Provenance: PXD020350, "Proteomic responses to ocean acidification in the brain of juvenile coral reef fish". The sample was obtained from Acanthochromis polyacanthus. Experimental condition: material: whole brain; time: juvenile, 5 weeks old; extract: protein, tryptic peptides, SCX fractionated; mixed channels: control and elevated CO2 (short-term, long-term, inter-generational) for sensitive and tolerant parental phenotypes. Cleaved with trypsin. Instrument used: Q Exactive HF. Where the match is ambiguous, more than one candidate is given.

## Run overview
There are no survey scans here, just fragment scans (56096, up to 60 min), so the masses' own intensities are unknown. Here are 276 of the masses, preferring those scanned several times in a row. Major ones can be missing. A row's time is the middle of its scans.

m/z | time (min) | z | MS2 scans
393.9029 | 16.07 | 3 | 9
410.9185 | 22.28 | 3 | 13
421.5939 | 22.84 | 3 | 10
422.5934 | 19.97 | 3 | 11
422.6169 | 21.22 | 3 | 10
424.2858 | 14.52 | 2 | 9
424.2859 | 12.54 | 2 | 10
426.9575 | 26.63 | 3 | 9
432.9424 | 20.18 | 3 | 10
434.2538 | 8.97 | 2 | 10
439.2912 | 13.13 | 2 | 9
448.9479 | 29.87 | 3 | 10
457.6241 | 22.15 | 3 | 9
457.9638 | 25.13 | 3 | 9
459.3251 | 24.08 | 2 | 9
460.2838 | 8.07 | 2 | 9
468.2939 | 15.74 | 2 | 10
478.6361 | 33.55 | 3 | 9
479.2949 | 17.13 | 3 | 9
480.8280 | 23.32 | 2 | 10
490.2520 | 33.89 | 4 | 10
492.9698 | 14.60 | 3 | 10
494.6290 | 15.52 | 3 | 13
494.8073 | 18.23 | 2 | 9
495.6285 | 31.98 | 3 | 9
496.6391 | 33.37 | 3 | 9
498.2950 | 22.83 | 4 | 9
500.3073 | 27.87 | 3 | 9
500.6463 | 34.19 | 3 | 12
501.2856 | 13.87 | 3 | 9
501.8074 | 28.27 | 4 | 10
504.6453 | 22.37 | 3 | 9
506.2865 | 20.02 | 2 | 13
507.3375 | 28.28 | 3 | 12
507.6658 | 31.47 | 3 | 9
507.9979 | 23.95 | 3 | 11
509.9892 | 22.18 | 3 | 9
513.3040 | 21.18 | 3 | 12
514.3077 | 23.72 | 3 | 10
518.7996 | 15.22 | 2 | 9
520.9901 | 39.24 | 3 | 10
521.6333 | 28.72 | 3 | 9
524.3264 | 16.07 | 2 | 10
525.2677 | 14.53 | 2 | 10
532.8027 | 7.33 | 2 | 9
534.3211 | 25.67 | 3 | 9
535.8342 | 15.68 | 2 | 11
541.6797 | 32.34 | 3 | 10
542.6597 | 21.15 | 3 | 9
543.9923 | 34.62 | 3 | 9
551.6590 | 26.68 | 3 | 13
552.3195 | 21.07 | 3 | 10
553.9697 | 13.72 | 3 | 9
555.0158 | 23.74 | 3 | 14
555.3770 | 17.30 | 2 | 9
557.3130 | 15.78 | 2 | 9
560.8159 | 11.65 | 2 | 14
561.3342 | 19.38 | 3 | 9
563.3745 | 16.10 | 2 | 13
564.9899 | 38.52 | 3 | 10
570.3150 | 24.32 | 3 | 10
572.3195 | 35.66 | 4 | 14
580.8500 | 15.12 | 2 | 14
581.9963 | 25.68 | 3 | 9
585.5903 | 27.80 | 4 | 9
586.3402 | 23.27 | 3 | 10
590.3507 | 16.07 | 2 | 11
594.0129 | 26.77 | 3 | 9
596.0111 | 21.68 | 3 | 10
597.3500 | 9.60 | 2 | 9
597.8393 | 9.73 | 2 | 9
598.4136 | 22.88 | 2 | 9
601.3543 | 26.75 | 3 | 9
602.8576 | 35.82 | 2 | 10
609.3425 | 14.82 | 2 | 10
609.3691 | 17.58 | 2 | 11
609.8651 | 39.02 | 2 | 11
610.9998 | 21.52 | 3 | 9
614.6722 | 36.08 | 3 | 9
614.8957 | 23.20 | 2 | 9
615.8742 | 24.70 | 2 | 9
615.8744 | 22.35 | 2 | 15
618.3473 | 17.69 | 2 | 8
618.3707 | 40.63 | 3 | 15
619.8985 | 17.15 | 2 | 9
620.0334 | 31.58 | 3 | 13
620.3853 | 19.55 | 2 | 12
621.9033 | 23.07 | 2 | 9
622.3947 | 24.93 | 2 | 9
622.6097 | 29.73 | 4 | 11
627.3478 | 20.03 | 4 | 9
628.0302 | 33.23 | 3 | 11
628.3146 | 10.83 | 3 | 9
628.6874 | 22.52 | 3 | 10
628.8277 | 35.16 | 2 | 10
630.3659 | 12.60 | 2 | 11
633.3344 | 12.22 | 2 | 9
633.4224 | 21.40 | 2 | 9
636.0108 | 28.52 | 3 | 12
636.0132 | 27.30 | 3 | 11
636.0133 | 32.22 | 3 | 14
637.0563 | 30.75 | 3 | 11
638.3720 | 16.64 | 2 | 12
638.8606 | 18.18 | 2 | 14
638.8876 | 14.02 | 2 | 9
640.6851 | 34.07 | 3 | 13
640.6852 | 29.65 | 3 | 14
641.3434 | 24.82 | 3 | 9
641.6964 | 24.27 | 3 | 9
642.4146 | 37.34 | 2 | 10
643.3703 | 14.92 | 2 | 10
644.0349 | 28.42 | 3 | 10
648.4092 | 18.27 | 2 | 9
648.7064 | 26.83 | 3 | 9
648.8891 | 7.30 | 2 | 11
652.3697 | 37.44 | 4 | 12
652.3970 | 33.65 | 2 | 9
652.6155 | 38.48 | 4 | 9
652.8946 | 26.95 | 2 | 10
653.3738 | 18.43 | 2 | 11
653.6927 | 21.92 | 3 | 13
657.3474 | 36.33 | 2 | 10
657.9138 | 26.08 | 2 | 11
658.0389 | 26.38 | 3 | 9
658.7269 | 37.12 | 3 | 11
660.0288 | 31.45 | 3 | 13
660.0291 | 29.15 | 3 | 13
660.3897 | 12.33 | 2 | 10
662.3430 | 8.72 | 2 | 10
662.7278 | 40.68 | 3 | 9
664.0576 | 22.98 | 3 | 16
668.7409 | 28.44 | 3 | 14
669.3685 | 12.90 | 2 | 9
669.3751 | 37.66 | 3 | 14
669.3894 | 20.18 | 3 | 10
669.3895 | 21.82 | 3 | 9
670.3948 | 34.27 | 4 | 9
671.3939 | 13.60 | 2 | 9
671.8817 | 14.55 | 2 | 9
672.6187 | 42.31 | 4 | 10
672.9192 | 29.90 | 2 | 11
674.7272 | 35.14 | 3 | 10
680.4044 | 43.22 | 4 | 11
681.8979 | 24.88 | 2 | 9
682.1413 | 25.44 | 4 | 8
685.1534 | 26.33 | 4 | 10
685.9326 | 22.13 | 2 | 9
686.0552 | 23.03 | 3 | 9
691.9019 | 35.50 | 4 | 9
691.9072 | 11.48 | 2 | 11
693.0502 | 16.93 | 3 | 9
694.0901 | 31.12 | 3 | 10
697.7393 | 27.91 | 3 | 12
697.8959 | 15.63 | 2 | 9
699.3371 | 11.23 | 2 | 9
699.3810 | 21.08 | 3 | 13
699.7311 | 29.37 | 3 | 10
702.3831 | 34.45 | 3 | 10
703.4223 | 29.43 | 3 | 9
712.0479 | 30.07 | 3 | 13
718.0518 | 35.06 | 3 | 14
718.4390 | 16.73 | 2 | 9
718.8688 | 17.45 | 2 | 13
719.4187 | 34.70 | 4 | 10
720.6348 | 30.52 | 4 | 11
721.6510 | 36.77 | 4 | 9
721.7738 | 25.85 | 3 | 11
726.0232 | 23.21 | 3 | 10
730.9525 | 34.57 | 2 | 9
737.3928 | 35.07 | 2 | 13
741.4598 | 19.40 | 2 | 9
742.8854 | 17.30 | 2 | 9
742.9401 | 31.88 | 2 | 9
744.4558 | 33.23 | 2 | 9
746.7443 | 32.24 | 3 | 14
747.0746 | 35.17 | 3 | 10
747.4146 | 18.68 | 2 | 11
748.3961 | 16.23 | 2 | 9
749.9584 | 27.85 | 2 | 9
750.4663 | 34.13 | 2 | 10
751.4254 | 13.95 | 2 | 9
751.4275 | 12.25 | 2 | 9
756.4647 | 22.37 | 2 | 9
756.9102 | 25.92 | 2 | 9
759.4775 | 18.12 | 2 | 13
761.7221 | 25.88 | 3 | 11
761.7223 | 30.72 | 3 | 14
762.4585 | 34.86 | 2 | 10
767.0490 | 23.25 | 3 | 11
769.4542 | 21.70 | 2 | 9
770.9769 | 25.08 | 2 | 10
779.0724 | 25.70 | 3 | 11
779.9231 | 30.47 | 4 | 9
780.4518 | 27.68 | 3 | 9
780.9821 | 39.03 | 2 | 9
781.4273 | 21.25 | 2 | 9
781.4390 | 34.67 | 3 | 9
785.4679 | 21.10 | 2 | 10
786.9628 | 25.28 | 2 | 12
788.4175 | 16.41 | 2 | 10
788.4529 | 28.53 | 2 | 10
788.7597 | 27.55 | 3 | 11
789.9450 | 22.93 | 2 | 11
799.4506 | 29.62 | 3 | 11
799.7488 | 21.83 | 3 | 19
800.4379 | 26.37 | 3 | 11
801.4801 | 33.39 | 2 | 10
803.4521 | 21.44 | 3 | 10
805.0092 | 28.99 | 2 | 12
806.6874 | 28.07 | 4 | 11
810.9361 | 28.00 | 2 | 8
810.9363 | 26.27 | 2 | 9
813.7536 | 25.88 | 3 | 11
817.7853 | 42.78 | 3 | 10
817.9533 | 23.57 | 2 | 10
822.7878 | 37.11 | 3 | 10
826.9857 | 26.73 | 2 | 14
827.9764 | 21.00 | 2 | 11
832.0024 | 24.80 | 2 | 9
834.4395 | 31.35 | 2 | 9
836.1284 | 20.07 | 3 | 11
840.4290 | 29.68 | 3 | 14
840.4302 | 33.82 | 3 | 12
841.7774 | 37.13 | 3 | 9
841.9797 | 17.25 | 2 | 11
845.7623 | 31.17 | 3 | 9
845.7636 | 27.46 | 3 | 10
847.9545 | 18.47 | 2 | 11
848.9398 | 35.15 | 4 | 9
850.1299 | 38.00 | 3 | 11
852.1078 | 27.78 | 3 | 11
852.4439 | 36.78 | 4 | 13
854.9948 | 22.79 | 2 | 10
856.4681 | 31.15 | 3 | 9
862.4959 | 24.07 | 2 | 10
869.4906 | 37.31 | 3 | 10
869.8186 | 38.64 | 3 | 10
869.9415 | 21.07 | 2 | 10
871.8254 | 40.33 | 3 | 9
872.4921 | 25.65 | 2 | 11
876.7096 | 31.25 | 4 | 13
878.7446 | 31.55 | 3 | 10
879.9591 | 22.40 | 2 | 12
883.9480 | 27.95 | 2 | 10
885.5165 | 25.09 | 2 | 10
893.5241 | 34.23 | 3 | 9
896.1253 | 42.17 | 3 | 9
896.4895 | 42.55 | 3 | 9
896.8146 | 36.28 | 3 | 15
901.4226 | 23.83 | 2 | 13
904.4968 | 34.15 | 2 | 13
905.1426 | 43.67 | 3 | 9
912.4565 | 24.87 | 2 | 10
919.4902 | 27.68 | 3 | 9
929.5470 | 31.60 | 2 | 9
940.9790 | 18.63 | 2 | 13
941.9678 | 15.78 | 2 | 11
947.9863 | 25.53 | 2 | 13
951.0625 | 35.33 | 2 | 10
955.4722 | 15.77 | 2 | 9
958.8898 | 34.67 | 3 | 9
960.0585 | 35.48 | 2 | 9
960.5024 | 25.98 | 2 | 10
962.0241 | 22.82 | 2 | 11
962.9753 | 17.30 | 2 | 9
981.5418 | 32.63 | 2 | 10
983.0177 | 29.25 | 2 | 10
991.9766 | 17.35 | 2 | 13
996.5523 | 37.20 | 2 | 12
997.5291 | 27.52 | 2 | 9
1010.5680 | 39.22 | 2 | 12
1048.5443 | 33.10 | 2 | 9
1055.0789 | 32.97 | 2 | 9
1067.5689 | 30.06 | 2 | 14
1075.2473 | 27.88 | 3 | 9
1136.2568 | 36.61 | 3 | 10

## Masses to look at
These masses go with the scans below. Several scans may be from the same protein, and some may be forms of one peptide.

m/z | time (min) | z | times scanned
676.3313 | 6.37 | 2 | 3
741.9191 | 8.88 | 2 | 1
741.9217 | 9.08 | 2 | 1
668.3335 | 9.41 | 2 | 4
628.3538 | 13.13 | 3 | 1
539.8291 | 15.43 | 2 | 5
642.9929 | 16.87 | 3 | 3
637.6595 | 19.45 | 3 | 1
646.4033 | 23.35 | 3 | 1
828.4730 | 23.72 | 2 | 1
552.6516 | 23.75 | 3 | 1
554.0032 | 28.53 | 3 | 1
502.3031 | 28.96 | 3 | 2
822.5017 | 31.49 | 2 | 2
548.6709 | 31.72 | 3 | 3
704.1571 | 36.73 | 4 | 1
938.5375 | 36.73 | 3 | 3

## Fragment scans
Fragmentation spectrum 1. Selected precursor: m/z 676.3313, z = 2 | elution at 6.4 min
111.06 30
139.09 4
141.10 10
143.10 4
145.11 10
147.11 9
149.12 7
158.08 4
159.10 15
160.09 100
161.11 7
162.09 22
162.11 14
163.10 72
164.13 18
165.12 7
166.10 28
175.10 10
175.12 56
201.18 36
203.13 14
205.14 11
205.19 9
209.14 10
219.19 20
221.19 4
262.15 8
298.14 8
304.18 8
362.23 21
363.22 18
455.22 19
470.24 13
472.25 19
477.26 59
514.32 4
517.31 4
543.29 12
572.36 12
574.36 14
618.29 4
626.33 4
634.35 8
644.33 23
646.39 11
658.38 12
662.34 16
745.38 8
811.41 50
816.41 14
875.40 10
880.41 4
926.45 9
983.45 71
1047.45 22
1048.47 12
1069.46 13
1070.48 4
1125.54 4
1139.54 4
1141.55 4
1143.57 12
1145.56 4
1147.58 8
Possible sequences:
1. (itraq8)-GDGQM(ox)APAER (very high, 99%)
From: Eukaryotic translation elongation factor 2b (A0A3Q1GSM5)
Peak annotations:
b2 477.26
y1 175.12
y8-CH4SO 811.41
b4-H2O 644.33
b1 362.23
y4 472.25
y4-NH3 455.22
b4 662.34
b6-CH4SO 816.41
y8 875.40
b5-CH4SO 745.38
a4 634.35
internal PAE 298.14
y6-CH4SO 626.33
b6 880.41

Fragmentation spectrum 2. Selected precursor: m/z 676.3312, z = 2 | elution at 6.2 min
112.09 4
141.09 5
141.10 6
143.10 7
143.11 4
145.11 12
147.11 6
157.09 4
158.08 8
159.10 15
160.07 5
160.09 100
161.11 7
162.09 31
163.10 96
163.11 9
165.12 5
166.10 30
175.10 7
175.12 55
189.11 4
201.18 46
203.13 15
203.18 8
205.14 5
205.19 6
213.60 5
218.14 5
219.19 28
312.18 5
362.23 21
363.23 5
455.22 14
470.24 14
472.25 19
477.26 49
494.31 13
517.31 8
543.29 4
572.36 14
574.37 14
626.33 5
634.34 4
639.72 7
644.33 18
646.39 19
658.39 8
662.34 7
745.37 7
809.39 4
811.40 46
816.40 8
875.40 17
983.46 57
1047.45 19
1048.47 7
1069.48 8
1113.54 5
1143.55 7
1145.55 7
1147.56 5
The same precursor as scan 1 and at about the same time. The peaks in common include that scan's b1, b2, b4, y1, y4 and y8.
Possible sequences:
1. (itraq8)-GDGQM(ox)APAER (very high, 99%)
From: Eukaryotic translation elongation factor 2b (A0A3Q1GSM5)
Peak annotations:
y1 175.12
b2 477.26
y8-CH4SO 811.40
b1 362.23
y4 472.25
b4-H2O 644.33
y8 875.40
y4-NH3 455.22
b5-CH4SO 745.37
b4 662.34
y6-CH4SO 626.33
b9-CH4SO 1113.54
y5 543.29
immonium R-NH3 112.09

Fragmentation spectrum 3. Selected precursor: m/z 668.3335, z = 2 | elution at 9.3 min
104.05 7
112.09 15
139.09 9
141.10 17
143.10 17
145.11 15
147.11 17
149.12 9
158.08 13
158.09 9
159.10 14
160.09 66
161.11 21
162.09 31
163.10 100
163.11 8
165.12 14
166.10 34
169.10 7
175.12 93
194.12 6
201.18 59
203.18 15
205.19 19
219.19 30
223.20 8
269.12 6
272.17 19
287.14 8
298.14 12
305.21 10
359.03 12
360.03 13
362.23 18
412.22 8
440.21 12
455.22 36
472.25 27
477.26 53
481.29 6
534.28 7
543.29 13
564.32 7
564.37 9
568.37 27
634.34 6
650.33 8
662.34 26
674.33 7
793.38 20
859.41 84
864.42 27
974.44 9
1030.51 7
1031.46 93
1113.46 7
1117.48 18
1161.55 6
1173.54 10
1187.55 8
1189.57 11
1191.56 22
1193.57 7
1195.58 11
Against scan 2, the neutral mass is about 16.00 Da lighter. The peaks in common include scan 2's b1, b2, b4, y1, y4 and y5. Shifted by that mass: that scan's y8 to 859.41.
Possible sequences:
1. (itraq8)-GDGQMAPAER (very high, 99%)
From: Eukaryotic translation elongation factor 2b (A0A3Q1GSM5)
Peak annotations:
y1 175.12
y8 859.41
b2 477.26
y4-NH3 455.22
y4 472.25
b6 864.42
b4 662.34
b5 793.38
b1 362.23
immonium R-NH3 112.09
y5 543.29
internal PAE 298.14
y9 974.44
y1-NH3 158.09
y2-NH3 287.14
b3 534.28
y6 674.33
immonium M 104.05
b9 1161.55

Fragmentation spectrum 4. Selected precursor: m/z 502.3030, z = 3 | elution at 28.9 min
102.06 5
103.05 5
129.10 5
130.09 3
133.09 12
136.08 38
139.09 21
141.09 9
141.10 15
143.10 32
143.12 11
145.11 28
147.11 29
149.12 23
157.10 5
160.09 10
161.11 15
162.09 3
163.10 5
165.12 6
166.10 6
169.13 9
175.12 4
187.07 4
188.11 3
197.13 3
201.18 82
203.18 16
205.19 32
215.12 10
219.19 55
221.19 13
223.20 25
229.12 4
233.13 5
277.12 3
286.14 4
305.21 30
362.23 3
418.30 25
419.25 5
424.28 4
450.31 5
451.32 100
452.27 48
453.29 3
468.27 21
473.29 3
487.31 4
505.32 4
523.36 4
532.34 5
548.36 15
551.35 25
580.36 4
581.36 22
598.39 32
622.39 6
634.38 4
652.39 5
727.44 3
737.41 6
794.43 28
Possible sequences:
1. (itraq8)-FVADGIFK(itraq8) (very high, 99%)
From: Ribosomal protein S3 (A0A3Q1FV03)
Peak annotations:
y1 451.32
b1 452.27
y2 598.39
whole tag 305.21
b5 794.43
b2 551.35
y2-NH3 581.36
b4 737.41
b3 622.39
a2 523.36
a1 424.28
internal VAD 286.14

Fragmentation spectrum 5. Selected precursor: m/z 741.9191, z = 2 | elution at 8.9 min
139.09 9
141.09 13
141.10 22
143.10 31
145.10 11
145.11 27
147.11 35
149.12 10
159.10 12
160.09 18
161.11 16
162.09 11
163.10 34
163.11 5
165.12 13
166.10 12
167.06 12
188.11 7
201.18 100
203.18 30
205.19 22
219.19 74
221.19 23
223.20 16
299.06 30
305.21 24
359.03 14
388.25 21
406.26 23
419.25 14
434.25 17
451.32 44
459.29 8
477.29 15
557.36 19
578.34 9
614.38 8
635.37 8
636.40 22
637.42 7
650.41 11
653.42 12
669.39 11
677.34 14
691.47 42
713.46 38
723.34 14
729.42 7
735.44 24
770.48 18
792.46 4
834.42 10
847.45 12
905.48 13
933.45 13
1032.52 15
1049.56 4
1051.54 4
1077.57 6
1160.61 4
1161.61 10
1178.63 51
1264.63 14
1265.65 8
Possible sequences:
1. (itraq8)-TATGPDGQK(itraq8) (high, 90%)
From: Eukaryotic translation elongation factor 2b (A0A3Q1GSM5)
Peak annotations:
y1 451.32
whole tag 305.21
b1 406.26
y3 636.40
b8 1032.52
b2 477.29
b6 847.45
b3 578.34
b4 635.37
b2-H2O 459.29
y8 1077.57

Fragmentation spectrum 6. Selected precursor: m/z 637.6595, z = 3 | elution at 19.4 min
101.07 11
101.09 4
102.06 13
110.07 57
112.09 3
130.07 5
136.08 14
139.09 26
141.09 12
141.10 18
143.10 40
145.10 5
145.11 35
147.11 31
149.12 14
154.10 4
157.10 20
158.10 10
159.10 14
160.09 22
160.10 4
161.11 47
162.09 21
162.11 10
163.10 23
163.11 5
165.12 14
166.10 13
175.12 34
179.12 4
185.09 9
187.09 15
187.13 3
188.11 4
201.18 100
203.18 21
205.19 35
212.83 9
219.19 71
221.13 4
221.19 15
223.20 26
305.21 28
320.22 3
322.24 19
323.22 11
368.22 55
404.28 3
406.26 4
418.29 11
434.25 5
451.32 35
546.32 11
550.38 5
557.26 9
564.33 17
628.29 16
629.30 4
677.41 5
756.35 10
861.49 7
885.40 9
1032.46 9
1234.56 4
Possible sequences:
1. (itraq8)-TGTITTFEQAHNMR (very high, 99%)
From: Eukaryotic translation elongation factor 2b (A0A3Q1GSM5)
Peak annotations:
immonium H 110.07
y1 175.12
whole tag 305.21
b3 564.33
y5 628.29
immonium E 102.06
b3-H2O 546.32
immonium Q 101.07
y6 756.35
y4 557.26
y8 1032.46
y7 885.40
b6-H2O 861.49
b4 677.41
b1 406.26
y10 1234.56
immonium R-NH3 112.09

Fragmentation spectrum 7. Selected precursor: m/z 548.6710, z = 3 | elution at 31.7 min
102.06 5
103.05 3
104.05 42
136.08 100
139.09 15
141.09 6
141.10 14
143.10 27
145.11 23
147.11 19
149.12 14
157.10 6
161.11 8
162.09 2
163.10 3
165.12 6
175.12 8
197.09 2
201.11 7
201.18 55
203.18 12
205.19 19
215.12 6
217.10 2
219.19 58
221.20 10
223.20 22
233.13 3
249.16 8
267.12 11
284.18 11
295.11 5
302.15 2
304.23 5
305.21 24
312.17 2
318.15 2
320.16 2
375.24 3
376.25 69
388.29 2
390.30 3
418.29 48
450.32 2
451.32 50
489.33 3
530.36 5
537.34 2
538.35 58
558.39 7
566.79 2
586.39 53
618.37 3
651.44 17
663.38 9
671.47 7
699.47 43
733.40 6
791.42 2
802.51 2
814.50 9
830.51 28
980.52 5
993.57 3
Possible sequences:
1. (itraq8)-APLIMYISK(itraq8) (very high, 99%)
From: Eukaryotic translation elongation factor 2b (A0A3Q1GSM5)
Peak annotations:
immonium Y 136.08
b1 376.25
y2 538.35
b3 586.39
y1 451.32
b4 699.47
immonium M 104.05
b5 830.51
whole tag 305.21
y3 651.44
internal MY-CO 267.12
y4 814.50
a4 671.47
a3 558.39
internal MY 295.11
b6 993.57
a5 802.51

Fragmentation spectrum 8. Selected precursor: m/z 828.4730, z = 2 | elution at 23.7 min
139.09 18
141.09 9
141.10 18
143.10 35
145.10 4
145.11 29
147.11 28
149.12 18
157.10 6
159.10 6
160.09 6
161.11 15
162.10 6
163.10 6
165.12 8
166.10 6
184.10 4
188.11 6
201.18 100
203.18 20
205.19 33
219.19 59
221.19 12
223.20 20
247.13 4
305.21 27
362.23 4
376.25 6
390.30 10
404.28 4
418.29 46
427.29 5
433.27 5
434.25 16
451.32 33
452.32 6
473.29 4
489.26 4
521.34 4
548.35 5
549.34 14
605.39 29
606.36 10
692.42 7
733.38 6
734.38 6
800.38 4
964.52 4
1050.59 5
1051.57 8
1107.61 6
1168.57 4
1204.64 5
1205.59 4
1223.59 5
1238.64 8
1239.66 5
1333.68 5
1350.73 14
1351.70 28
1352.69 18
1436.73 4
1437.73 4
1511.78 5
Possible sequences:
1. (itraq8)-IMGPNFSPGK(itraq8) (very high, 99%)
From: Eukaryotic translation elongation factor 2b (A0A3Q1GSM5)
Peak annotations:
b1 418.29
y1 451.32
y3 605.39
whole tag 305.21
b2 549.34
b3 606.36
a1 390.30
y9 1238.64
b7 1051.57
y4 692.42
y8 1107.61
y7 1050.59
a2 521.34
b6 964.52

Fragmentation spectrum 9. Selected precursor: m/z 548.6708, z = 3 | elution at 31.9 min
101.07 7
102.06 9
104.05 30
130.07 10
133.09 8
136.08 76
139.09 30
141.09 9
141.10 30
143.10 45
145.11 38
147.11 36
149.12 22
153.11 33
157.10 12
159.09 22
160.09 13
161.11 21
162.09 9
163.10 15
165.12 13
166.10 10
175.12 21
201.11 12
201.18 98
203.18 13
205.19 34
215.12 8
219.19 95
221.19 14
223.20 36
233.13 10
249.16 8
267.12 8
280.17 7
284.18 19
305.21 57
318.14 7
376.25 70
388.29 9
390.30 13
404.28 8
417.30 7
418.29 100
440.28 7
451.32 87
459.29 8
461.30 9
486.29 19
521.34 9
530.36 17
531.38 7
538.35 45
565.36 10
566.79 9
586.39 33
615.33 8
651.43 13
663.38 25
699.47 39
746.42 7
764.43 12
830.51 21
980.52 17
Same precursor as scan 7 and at about the same time. The peaks in common include scan 7's b1, b3, b4, b5, y1, y2 and y3.
Possible sequences:
1. (itraq8)-APLIMYISK(itraq8) (very high, 99%)
From: Eukaryotic translation elongation factor 2b (A0A3Q1GSM5)
Peak annotations:
y1 451.32
immonium Y 136.08
b1 376.25
whole tag 305.21
y2 538.35
b4 699.47
b3 586.39
immonium M 104.05
b5 830.51
y3 651.43

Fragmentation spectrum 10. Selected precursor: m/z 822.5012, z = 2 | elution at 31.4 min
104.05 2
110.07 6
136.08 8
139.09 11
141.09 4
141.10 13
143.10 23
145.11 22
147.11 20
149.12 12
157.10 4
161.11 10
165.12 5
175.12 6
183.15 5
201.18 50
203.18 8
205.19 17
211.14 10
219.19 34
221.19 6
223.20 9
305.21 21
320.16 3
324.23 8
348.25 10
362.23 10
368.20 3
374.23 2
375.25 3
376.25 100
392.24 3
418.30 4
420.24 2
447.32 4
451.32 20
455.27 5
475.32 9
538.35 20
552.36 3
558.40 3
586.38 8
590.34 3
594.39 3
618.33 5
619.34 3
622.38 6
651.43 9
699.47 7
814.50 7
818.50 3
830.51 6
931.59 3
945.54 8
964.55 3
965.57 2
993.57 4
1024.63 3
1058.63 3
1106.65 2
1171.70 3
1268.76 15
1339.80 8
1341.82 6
The same neutral mass as scan 9, at another charge. Recurring here: scan 9's b1, b3, b4, b5, y1, y2 and y3.
Possible sequences:
1. (itraq8)-APLIMYISK(itraq8) (very high, 99%)
From: Eukaryotic translation elongation factor 2b (A0A3Q1GSM5)
Peak annotations:
b1 376.25
whole tag 305.21
y1 451.32
y2 538.35
y8 1268.76
a1 348.25
y3 651.43
b3 586.38
internal PLI 324.23
y5 945.54
immonium Y 136.08
y4 814.50
b4 699.47
b5 830.51
internal PLIMY 618.33
internal PLIM 455.27
b6 993.57
y6 1058.63
a3 558.40
y7 1171.70
b7 1106.65
immonium M 104.05

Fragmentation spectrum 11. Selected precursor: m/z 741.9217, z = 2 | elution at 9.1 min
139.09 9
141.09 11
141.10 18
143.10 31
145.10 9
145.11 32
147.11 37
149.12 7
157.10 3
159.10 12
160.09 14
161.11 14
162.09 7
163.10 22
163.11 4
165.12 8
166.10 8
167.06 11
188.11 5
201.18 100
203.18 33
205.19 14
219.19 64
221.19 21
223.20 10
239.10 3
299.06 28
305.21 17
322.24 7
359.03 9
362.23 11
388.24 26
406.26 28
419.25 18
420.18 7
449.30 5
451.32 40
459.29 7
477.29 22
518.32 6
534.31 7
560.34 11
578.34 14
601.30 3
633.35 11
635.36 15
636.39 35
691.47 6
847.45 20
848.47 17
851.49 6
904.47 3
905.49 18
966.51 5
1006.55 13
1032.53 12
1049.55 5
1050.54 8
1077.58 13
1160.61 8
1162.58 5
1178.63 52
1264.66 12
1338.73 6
Same precursor as scan 5 and at about the same time. Shared peaks include that scan's b2, b3, b4, b6, b8, y1, y3 and y8.
Possible sequences:
1. (itraq8)-TATGPDGQK(itraq8) (very high, 99%)
From: Eukaryotic translation elongation factor 2b (A0A3Q1GSM5)
Peak annotations:
y1 451.32
y3 636.39
b1 406.26
b2 477.29
b6 847.45
y6 905.49
whole tag 305.21
y5 848.47
b4 635.36
b3 578.34
y7 1006.55
y8 1077.58
b8 1032.53
b3-H2O 560.34
b2-H2O 459.29
a2 449.30
b7 904.47

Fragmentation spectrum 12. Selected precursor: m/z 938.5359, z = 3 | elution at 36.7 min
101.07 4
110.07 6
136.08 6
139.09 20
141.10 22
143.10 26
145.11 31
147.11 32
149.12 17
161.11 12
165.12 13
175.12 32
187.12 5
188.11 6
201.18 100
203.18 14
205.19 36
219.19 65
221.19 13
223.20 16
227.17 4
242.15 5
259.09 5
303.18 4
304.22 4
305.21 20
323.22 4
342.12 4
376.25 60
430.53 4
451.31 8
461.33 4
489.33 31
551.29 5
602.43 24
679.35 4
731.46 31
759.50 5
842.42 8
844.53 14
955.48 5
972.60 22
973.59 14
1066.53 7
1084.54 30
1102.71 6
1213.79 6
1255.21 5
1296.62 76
Possible sequences:
1. (itraq8)-ALLELQLK(itraq8)PDELYQTFQR (very high, 99%)
From: Eukaryotic translation elongation factor 2b (A0A3Q1GSM5)
Peak annotations:
y10 1296.62
b1 376.25
y1 175.12
b2 489.33
b4 731.46
y8 1084.54
b3 602.43
b6 972.60
b5 844.53
y6 842.42
y8-H2O 1066.53
immonium Y 136.08
b8^2+ 759.50
internal LQ 242.15
y4 551.29
y5 679.35
immonium Q 101.07
internal LL 227.17
a2 461.33
y2 303.18

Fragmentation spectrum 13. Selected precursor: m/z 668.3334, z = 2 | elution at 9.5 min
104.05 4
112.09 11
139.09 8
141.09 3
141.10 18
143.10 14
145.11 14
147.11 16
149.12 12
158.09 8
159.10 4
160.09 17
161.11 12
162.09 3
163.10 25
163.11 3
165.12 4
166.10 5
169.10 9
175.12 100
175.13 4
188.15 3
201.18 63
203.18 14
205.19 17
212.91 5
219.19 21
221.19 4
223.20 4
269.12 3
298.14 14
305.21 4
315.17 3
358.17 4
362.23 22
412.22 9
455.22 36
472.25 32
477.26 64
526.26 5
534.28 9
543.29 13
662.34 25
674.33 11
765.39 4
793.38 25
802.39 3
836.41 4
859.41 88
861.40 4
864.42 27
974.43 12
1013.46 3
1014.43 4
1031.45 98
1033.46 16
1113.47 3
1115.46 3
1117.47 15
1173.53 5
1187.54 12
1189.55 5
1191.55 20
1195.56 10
Same precursor as scan 3 and at about the same time. Shared peaks include that scan's b5, b6, y1, y4, y5, y6, y8 and y9.
Possible sequences:
1. (itraq8)-GDGQMAPAER (very high, 99%)
From: Eukaryotic translation elongation factor 2b (A0A3Q1GSM5)
Peak annotations:
y1 175.12
y8 859.41
b2 477.26
y4-NH3 455.22
y4 472.25
b6 864.42
b4 662.34
b5 793.38
b1 362.23
internal AP-CO 141.10
internal PAE 298.14
y5 543.29
y9 974.43
immonium R-NH3 112.09
y6 674.33
internal AP 169.10
b3 534.28
y1-NH3 158.09
y5-NH3 526.26
immonium M 104.05
y3-NH3 358.17
a5 765.39
y7 802.39

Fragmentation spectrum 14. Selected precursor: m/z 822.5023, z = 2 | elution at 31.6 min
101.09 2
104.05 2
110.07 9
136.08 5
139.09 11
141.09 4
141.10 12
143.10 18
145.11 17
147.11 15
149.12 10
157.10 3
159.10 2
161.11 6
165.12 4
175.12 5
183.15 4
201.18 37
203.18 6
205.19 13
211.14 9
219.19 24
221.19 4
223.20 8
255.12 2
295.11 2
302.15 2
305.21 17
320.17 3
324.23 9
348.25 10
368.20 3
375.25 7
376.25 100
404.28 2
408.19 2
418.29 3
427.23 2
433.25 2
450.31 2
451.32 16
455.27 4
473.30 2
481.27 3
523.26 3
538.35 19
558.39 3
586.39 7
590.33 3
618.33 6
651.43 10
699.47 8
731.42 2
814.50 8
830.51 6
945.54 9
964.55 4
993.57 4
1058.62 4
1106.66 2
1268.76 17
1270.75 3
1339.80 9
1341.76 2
Same neutral mass as scan 9, in a different charge state and at about the same time. The peaks in common include scan 9's b1, b3, b4, b5, y1, y2 and y3.
Possible sequences:
1. (itraq8)-APLIMYISK(itraq8) (very high, 99%)
From: Eukaryotic translation elongation factor 2b (A0A3Q1GSM5)
Peak annotations:
b1 376.25
y2 538.35
whole tag 305.21
y8 1268.76
y1 451.32
a1 348.25
y3 651.43
y5 945.54
internal PL 211.14
internal PLI 324.23
b4 699.47
y4 814.50
b3 586.39
internal PLIMY 618.33
b5 830.51
immonium Y 136.08
internal PL-CO 183.15
internal PLIM 455.27
b6 993.57
y6 1058.62
a3 558.39
b7 1106.66
internal IMY 408.19
internal MY 295.11
immonium M 104.05
b2 473.30

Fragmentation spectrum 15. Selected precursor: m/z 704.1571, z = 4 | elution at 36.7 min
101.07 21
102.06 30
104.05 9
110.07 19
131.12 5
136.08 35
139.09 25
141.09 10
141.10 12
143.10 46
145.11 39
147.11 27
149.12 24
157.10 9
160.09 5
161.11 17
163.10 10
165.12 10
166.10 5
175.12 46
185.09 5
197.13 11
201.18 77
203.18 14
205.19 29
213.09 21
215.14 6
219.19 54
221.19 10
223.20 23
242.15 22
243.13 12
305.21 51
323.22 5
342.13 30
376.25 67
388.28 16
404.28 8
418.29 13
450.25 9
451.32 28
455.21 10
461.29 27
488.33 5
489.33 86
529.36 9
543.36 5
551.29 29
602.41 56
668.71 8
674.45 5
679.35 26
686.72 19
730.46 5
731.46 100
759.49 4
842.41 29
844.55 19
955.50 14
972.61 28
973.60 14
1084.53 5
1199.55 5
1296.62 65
The same neutral mass as scan 12, at another charge and at about the same time. The peaks in common include that scan's b6, b8^2+, y1, y4, y5, y6, y8 and y10.
Possible sequences:
1. (itraq8)-ALLELQLK(itraq8)PDELYQTFQR (very high, 99%)
From: Eukaryotic translation elongation factor 2b (A0A3Q1GSM5)
Peak annotations:
b4 731.46
b2 489.33
b1 376.25
y10 1296.62
b3 602.41
whole tag 305.21
y1 175.12
immonium Y 136.08
internal PDE 342.13
immonium E 102.06
y4 551.29
y6 842.41
b6 972.61
y5 679.35
internal LQ 242.15
immonium Q 101.07
internal PD 213.09
b5 844.55
y7 955.50
internal LE 243.13
internal PDEL 455.21
y3 450.25
internal LE-CO 215.14
y9 1199.55
internal PD-CO 185.09
y8 1084.53
internal QLK(itraq8) 674.45
b8^2+ 759.49

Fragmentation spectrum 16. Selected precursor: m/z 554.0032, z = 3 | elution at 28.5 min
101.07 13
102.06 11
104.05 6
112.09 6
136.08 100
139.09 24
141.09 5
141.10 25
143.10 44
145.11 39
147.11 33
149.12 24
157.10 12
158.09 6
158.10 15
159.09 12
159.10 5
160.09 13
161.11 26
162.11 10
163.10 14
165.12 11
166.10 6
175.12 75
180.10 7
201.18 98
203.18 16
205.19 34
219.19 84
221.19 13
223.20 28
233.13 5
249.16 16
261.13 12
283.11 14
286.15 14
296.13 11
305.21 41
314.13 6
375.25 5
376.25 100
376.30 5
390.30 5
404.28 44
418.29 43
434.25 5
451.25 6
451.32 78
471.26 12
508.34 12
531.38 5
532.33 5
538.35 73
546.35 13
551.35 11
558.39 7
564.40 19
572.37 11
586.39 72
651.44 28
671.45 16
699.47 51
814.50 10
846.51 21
Relative to scan 7, this peptide measures about 16.00 Da heavier. Recurring here: scan 7's b1, b3, b4, y1, y2, y3 and y4. Moved by the same mass: scan 7's b5 to 846.51.
Possible sequences:
1. (itraq8)-APLIM(ox)YISK(itraq8) (very high, 99%)
From: Eukaryotic translation elongation factor 2b (A0A3Q1GSM5)
Peak annotations:
immonium Y 136.08
b1 376.25
y1 451.32
y2 538.35
b3 586.39
b4 699.47
whole tag 305.21
y3 651.44
b5 846.51
internal PLIM(ox) 471.26
y4 814.50
a3 558.39
immonium M 104.05

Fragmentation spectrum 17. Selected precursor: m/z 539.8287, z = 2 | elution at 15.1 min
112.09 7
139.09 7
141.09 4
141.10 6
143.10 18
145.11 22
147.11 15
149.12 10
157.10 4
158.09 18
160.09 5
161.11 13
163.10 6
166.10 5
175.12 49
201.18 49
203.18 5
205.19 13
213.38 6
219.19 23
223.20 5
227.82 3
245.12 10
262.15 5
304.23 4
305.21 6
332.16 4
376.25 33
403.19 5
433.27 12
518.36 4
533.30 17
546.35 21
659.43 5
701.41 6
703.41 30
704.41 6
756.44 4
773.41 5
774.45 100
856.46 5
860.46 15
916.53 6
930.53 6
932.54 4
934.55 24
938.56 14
Possible sequences:
1. (itraq8)-AGIIASSR (very high, 99%)
From: Eukaryotic translation elongation factor 2b (A0A3Q1GSM5)
Peak annotations:
y1 175.12
b1 376.25
y7 703.41
b3 546.35
y1-NH3 158.09
y5 533.30
b2 433.27
y2-NH3 245.12
immonium R-NH3 112.09
whole tag 305.21
b4 659.43
y2 262.15
y4-NH3 403.19
y3-NH3 332.16
a3 518.36

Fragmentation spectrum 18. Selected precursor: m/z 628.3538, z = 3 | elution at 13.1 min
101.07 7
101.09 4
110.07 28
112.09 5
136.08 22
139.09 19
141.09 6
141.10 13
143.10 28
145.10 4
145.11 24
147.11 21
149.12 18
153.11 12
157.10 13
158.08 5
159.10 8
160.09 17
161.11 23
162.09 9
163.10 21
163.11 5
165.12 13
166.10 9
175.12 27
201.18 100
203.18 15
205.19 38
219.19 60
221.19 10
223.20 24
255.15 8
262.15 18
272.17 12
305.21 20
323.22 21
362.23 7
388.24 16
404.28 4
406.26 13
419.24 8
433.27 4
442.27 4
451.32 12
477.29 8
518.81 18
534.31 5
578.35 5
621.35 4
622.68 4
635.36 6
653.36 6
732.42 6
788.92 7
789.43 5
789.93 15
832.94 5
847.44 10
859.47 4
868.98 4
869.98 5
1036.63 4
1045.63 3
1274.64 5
Against scan 11, this peptide measures about 400.21 Da heavier. The peaks in common include scan 11's b1, b2, b3, b4 and b6.
Possible sequences:
1. (itraq8)-TATGPDGQK(itraq8)FPR (high, 90%)
From: Eukaryotic translation elongation factor 2b (A0A3Q1GSM5)
Peak annotations:
y1 175.12
whole tag 305.21
y6^2+ 518.81
b1 406.26
y2 272.17
b6 847.44
y3 419.24
b2 477.29
y2-NH3 255.15
immonium Q 101.07
b5 732.42
b4 635.36
y9^2+ 653.36
immonium R-NH3 112.09
b3 578.35
y6 1036.63
parent-NH3^3+ 622.68

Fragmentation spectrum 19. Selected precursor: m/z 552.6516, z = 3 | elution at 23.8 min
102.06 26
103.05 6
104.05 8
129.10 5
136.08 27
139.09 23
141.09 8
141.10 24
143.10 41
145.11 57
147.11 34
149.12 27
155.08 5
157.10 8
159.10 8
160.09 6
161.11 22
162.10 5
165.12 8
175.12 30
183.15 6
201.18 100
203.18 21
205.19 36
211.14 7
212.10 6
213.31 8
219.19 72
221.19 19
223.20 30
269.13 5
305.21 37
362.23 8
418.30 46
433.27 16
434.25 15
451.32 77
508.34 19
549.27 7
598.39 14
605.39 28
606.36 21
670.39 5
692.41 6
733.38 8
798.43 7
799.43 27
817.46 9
Same neutral mass as scan 8, in a different charge state and at about the same time. The peaks in common include scan 8's b1, b3, y1, y3 and y4.
Possible sequences:
1. (itraq8)-IMGPNFSPGK(itraq8) (very high, 99%)
From: Eukaryotic translation elongation factor 2b (A0A3Q1GSM5)
Peak annotations:
y1 451.32
b1 418.30
whole tag 305.21
y3 605.39
b5-H2O 799.43
b3 606.36
y2 508.34
b5 817.46
immonium M 104.05
y4 692.41
internal GPN 269.13

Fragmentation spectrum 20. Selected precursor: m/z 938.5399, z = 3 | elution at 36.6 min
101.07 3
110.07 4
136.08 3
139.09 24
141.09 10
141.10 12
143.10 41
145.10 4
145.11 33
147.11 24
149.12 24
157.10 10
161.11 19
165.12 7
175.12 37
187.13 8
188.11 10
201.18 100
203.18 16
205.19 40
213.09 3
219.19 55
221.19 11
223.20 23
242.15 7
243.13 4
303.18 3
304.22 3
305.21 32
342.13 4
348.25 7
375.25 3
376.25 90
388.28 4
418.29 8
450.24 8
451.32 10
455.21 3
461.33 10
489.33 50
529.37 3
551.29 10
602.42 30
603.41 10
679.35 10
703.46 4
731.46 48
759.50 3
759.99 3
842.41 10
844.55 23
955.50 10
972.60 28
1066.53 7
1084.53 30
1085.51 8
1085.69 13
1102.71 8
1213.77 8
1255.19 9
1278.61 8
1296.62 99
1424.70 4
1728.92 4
Same neutral mass as scan 15, at another charge and at about the same time. Recurring here: scan 15's b8^2+, y1, y3, y4, y5, y6, y7 and y10.
Possible sequences:
1. (itraq8)-ALLELQLK(itraq8)PDELYQTFQR (very high, 99%)
From: Eukaryotic translation elongation factor 2b (A0A3Q1GSM5)
Peak annotations:
y10 1296.62
b1 376.25
b2 489.33
b4 731.46
y1 175.12
whole tag 305.21
b3 602.42
b6 972.60
b5 844.55
b7 1085.69
y5 679.35
y6 842.41
y4 551.29
y7 955.50
a2 461.33
y10-H2O 1278.61
y3 450.24
a1 348.25
internal LQ 242.15
y8-H2O 1066.53
internal LE 243.13
internal PDE 342.13
a4 703.46
y11 1728.92
internal PDEL 455.21
immonium Y 136.08
immonium Q 101.07
b8^2+ 759.50
internal PD 213.09
y2 303.18

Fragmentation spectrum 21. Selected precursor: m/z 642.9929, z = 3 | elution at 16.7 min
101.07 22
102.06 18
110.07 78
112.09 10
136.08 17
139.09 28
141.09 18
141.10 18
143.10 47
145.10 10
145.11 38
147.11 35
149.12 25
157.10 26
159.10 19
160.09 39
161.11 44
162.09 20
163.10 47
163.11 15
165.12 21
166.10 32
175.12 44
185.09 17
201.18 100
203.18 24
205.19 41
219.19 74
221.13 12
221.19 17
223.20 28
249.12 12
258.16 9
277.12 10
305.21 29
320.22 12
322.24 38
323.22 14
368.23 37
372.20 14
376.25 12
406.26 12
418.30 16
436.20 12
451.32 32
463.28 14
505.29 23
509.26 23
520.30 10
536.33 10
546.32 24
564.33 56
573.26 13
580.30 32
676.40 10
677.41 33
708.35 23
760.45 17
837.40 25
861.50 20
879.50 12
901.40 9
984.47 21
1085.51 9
Relative to scan 6, this peptide measures about 16.00 Da heavier. Recurring here: scan 6's b1, b3, b4 and y1. Moved by the same mass: that scan's y4 to 573.26, y7 to 901.40.
Possible sequences:
1. (itraq8)-TGTITTFEQAHNM(ox)R (very high, 99%)
From: Eukaryotic translation elongation factor 2b (A0A3Q1GSM5)
Peak annotations:
immonium H 110.07
b3 564.33
y1 175.12
b4 677.41
y5-CH4SO 580.30
y7-CH4SO 837.40
b3-H2O 546.32
y6-CH4SO 708.35
y4-CH4SO 509.26
immonium Q 101.07
y8-CH4SO 984.47
b6-H2O 861.50
immonium E 102.06
b5-H2O 760.45
y3-CH4SO 372.20
b2 463.28
y4 573.26
b1 406.26
y3 436.20
b6 879.50
immonium R-NH3 112.09
a3 536.33
y7 901.40
y2-CH4SO 258.16
y9-CH4SO 1085.51

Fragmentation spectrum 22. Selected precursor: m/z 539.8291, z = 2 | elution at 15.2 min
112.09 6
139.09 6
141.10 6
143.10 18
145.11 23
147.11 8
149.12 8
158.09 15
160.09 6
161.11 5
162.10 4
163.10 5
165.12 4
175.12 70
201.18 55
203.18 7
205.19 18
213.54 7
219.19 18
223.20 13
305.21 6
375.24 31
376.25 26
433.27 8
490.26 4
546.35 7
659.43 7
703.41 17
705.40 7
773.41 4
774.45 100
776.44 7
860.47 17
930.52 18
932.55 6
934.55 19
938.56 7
Same precursor as scan 17 and at about the same time. Shared peaks include scan 17's b1, b2, b3, b4, y1 and y7.
Possible sequences:
1. (itraq8)-AGIIASSR (high, 95%)
From: Eukaryotic translation elongation factor 2b (A0A3Q1GSM5)
Peak annotations:
y1 175.12
b1 376.25
y7 703.41
y1-NH3 158.09
b2 433.27
b4 659.43
b3 546.35
immonium R-NH3 112.09
whole tag 305.21

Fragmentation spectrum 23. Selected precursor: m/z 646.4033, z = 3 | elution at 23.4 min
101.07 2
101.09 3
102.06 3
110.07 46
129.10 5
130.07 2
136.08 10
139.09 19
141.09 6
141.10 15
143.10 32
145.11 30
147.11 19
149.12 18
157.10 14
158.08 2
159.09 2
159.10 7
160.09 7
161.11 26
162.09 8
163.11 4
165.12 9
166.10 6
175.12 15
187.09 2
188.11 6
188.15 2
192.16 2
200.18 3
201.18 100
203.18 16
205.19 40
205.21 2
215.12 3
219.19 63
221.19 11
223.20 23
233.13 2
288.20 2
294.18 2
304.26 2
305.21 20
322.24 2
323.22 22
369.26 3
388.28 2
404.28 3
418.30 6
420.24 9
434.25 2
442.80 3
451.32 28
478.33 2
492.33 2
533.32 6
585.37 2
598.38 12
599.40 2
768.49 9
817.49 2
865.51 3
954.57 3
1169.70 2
Against scan 4, the neutral mass is about 432.30 Da heavier. Shared peaks include that scan's y1 and y2. Shifted by that mass: that scan's b4 to 1169.70 (b5 here).
Possible sequences:
1. (itraq8)-K(itraq8)FVADGIFK(itraq8) (high, 90%)
From: Ribosomal protein S3 (A0A3Q1FV03)
Peak annotations:
y1 451.32
whole tag 305.21
y2 598.38
y4 768.49
b1^2+ 369.26
y5-H2O 865.51
y6 954.57
b2^2+ 442.80
b5^2+ 585.37
b5 1169.70
b3^2+ 492.33

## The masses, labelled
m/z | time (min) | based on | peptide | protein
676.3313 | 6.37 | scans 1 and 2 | (itraq8)-GDGQM(ox)APAER | Eukaryotic translation elongation factor 2b (A0A3Q1GSM5)
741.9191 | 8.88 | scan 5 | (itraq8)-TATGPDGQK(itraq8) | Eukaryotic translation elongation factor 2b (A0A3Q1GSM5)
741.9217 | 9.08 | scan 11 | (itraq8)-TATGPDGQK(itraq8) | Eukaryotic translation elongation factor 2b (A0A3Q1GSM5)
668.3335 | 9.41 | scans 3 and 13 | (itraq8)-GDGQMAPAER | Eukaryotic translation elongation factor 2b (A0A3Q1GSM5)
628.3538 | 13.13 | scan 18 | (itraq8)-TATGPDGQK(itraq8)FPR | Eukaryotic translation elongation factor 2b (A0A3Q1GSM5)
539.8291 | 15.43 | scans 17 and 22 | (itraq8)-AGIIASSR | Eukaryotic translation elongation factor 2b (A0A3Q1GSM5)
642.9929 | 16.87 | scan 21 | (itraq8)-TGTITTFEQAHNM(ox)R | Eukaryotic translation elongation factor 2b (A0A3Q1GSM5)
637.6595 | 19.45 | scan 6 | (itraq8)-TGTITTFEQAHNMR | Eukaryotic translation elongation factor 2b (A0A3Q1GSM5)
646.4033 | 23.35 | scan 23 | (itraq8)-K(itraq8)FVADGIFK(itraq8) | Ribosomal protein S3 (A0A3Q1FV03)
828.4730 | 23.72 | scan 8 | (itraq8)-IMGPNFSPGK(itraq8) | Eukaryotic translation elongation factor 2b (A0A3Q1GSM5)
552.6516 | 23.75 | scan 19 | (itraq8)-IMGPNFSPGK(itraq8) | Eukaryotic translation elongation factor 2b (A0A3Q1GSM5)
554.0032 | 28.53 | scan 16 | (itraq8)-APLIM(ox)YISK(itraq8) | Eukaryotic translation elongation factor 2b (A0A3Q1GSM5)
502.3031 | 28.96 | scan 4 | (itraq8)-FVADGIFK(itraq8) | Ribosomal protein S3 (A0A3Q1FV03)
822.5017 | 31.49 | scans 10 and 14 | (itraq8)-APLIMYISK(itraq8) | Eukaryotic translation elongation factor 2b (A0A3Q1GSM5)
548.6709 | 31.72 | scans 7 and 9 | (itraq8)-APLIMYISK(itraq8) | Eukaryotic translation elongation factor 2b (A0A3Q1GSM5)
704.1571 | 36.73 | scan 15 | (itraq8)-ALLELQLK(itraq8)PDELYQTFQR | Eukaryotic translation elongation factor 2b (A0A3Q1GSM5)
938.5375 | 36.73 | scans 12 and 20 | (itraq8)-ALLELQLK(itraq8)PDELYQTFQR | Eukaryotic translation elongation factor 2b (A0A3Q1GSM5)

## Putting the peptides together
- Scans 1, 2, 3, 5, 6, 7, 8, 9, 10, 11, 12, 13, 14, 15, 16, 17, 18, 19, 20, 21 and 22: 8 peptides of Eukaryotic translation elongation factor 2b (A0A3Q1GSM5). These scans cover residues 44-51, 164-181, 241-250, 277-288, 393-401, 430-439 and 483-496 of its 859 residues.
- Scans 4 and 23: 2 peptides of Ribosomal protein S3 (A0A3Q1FV03). These scans cover residues 10-18 of its 100 residues.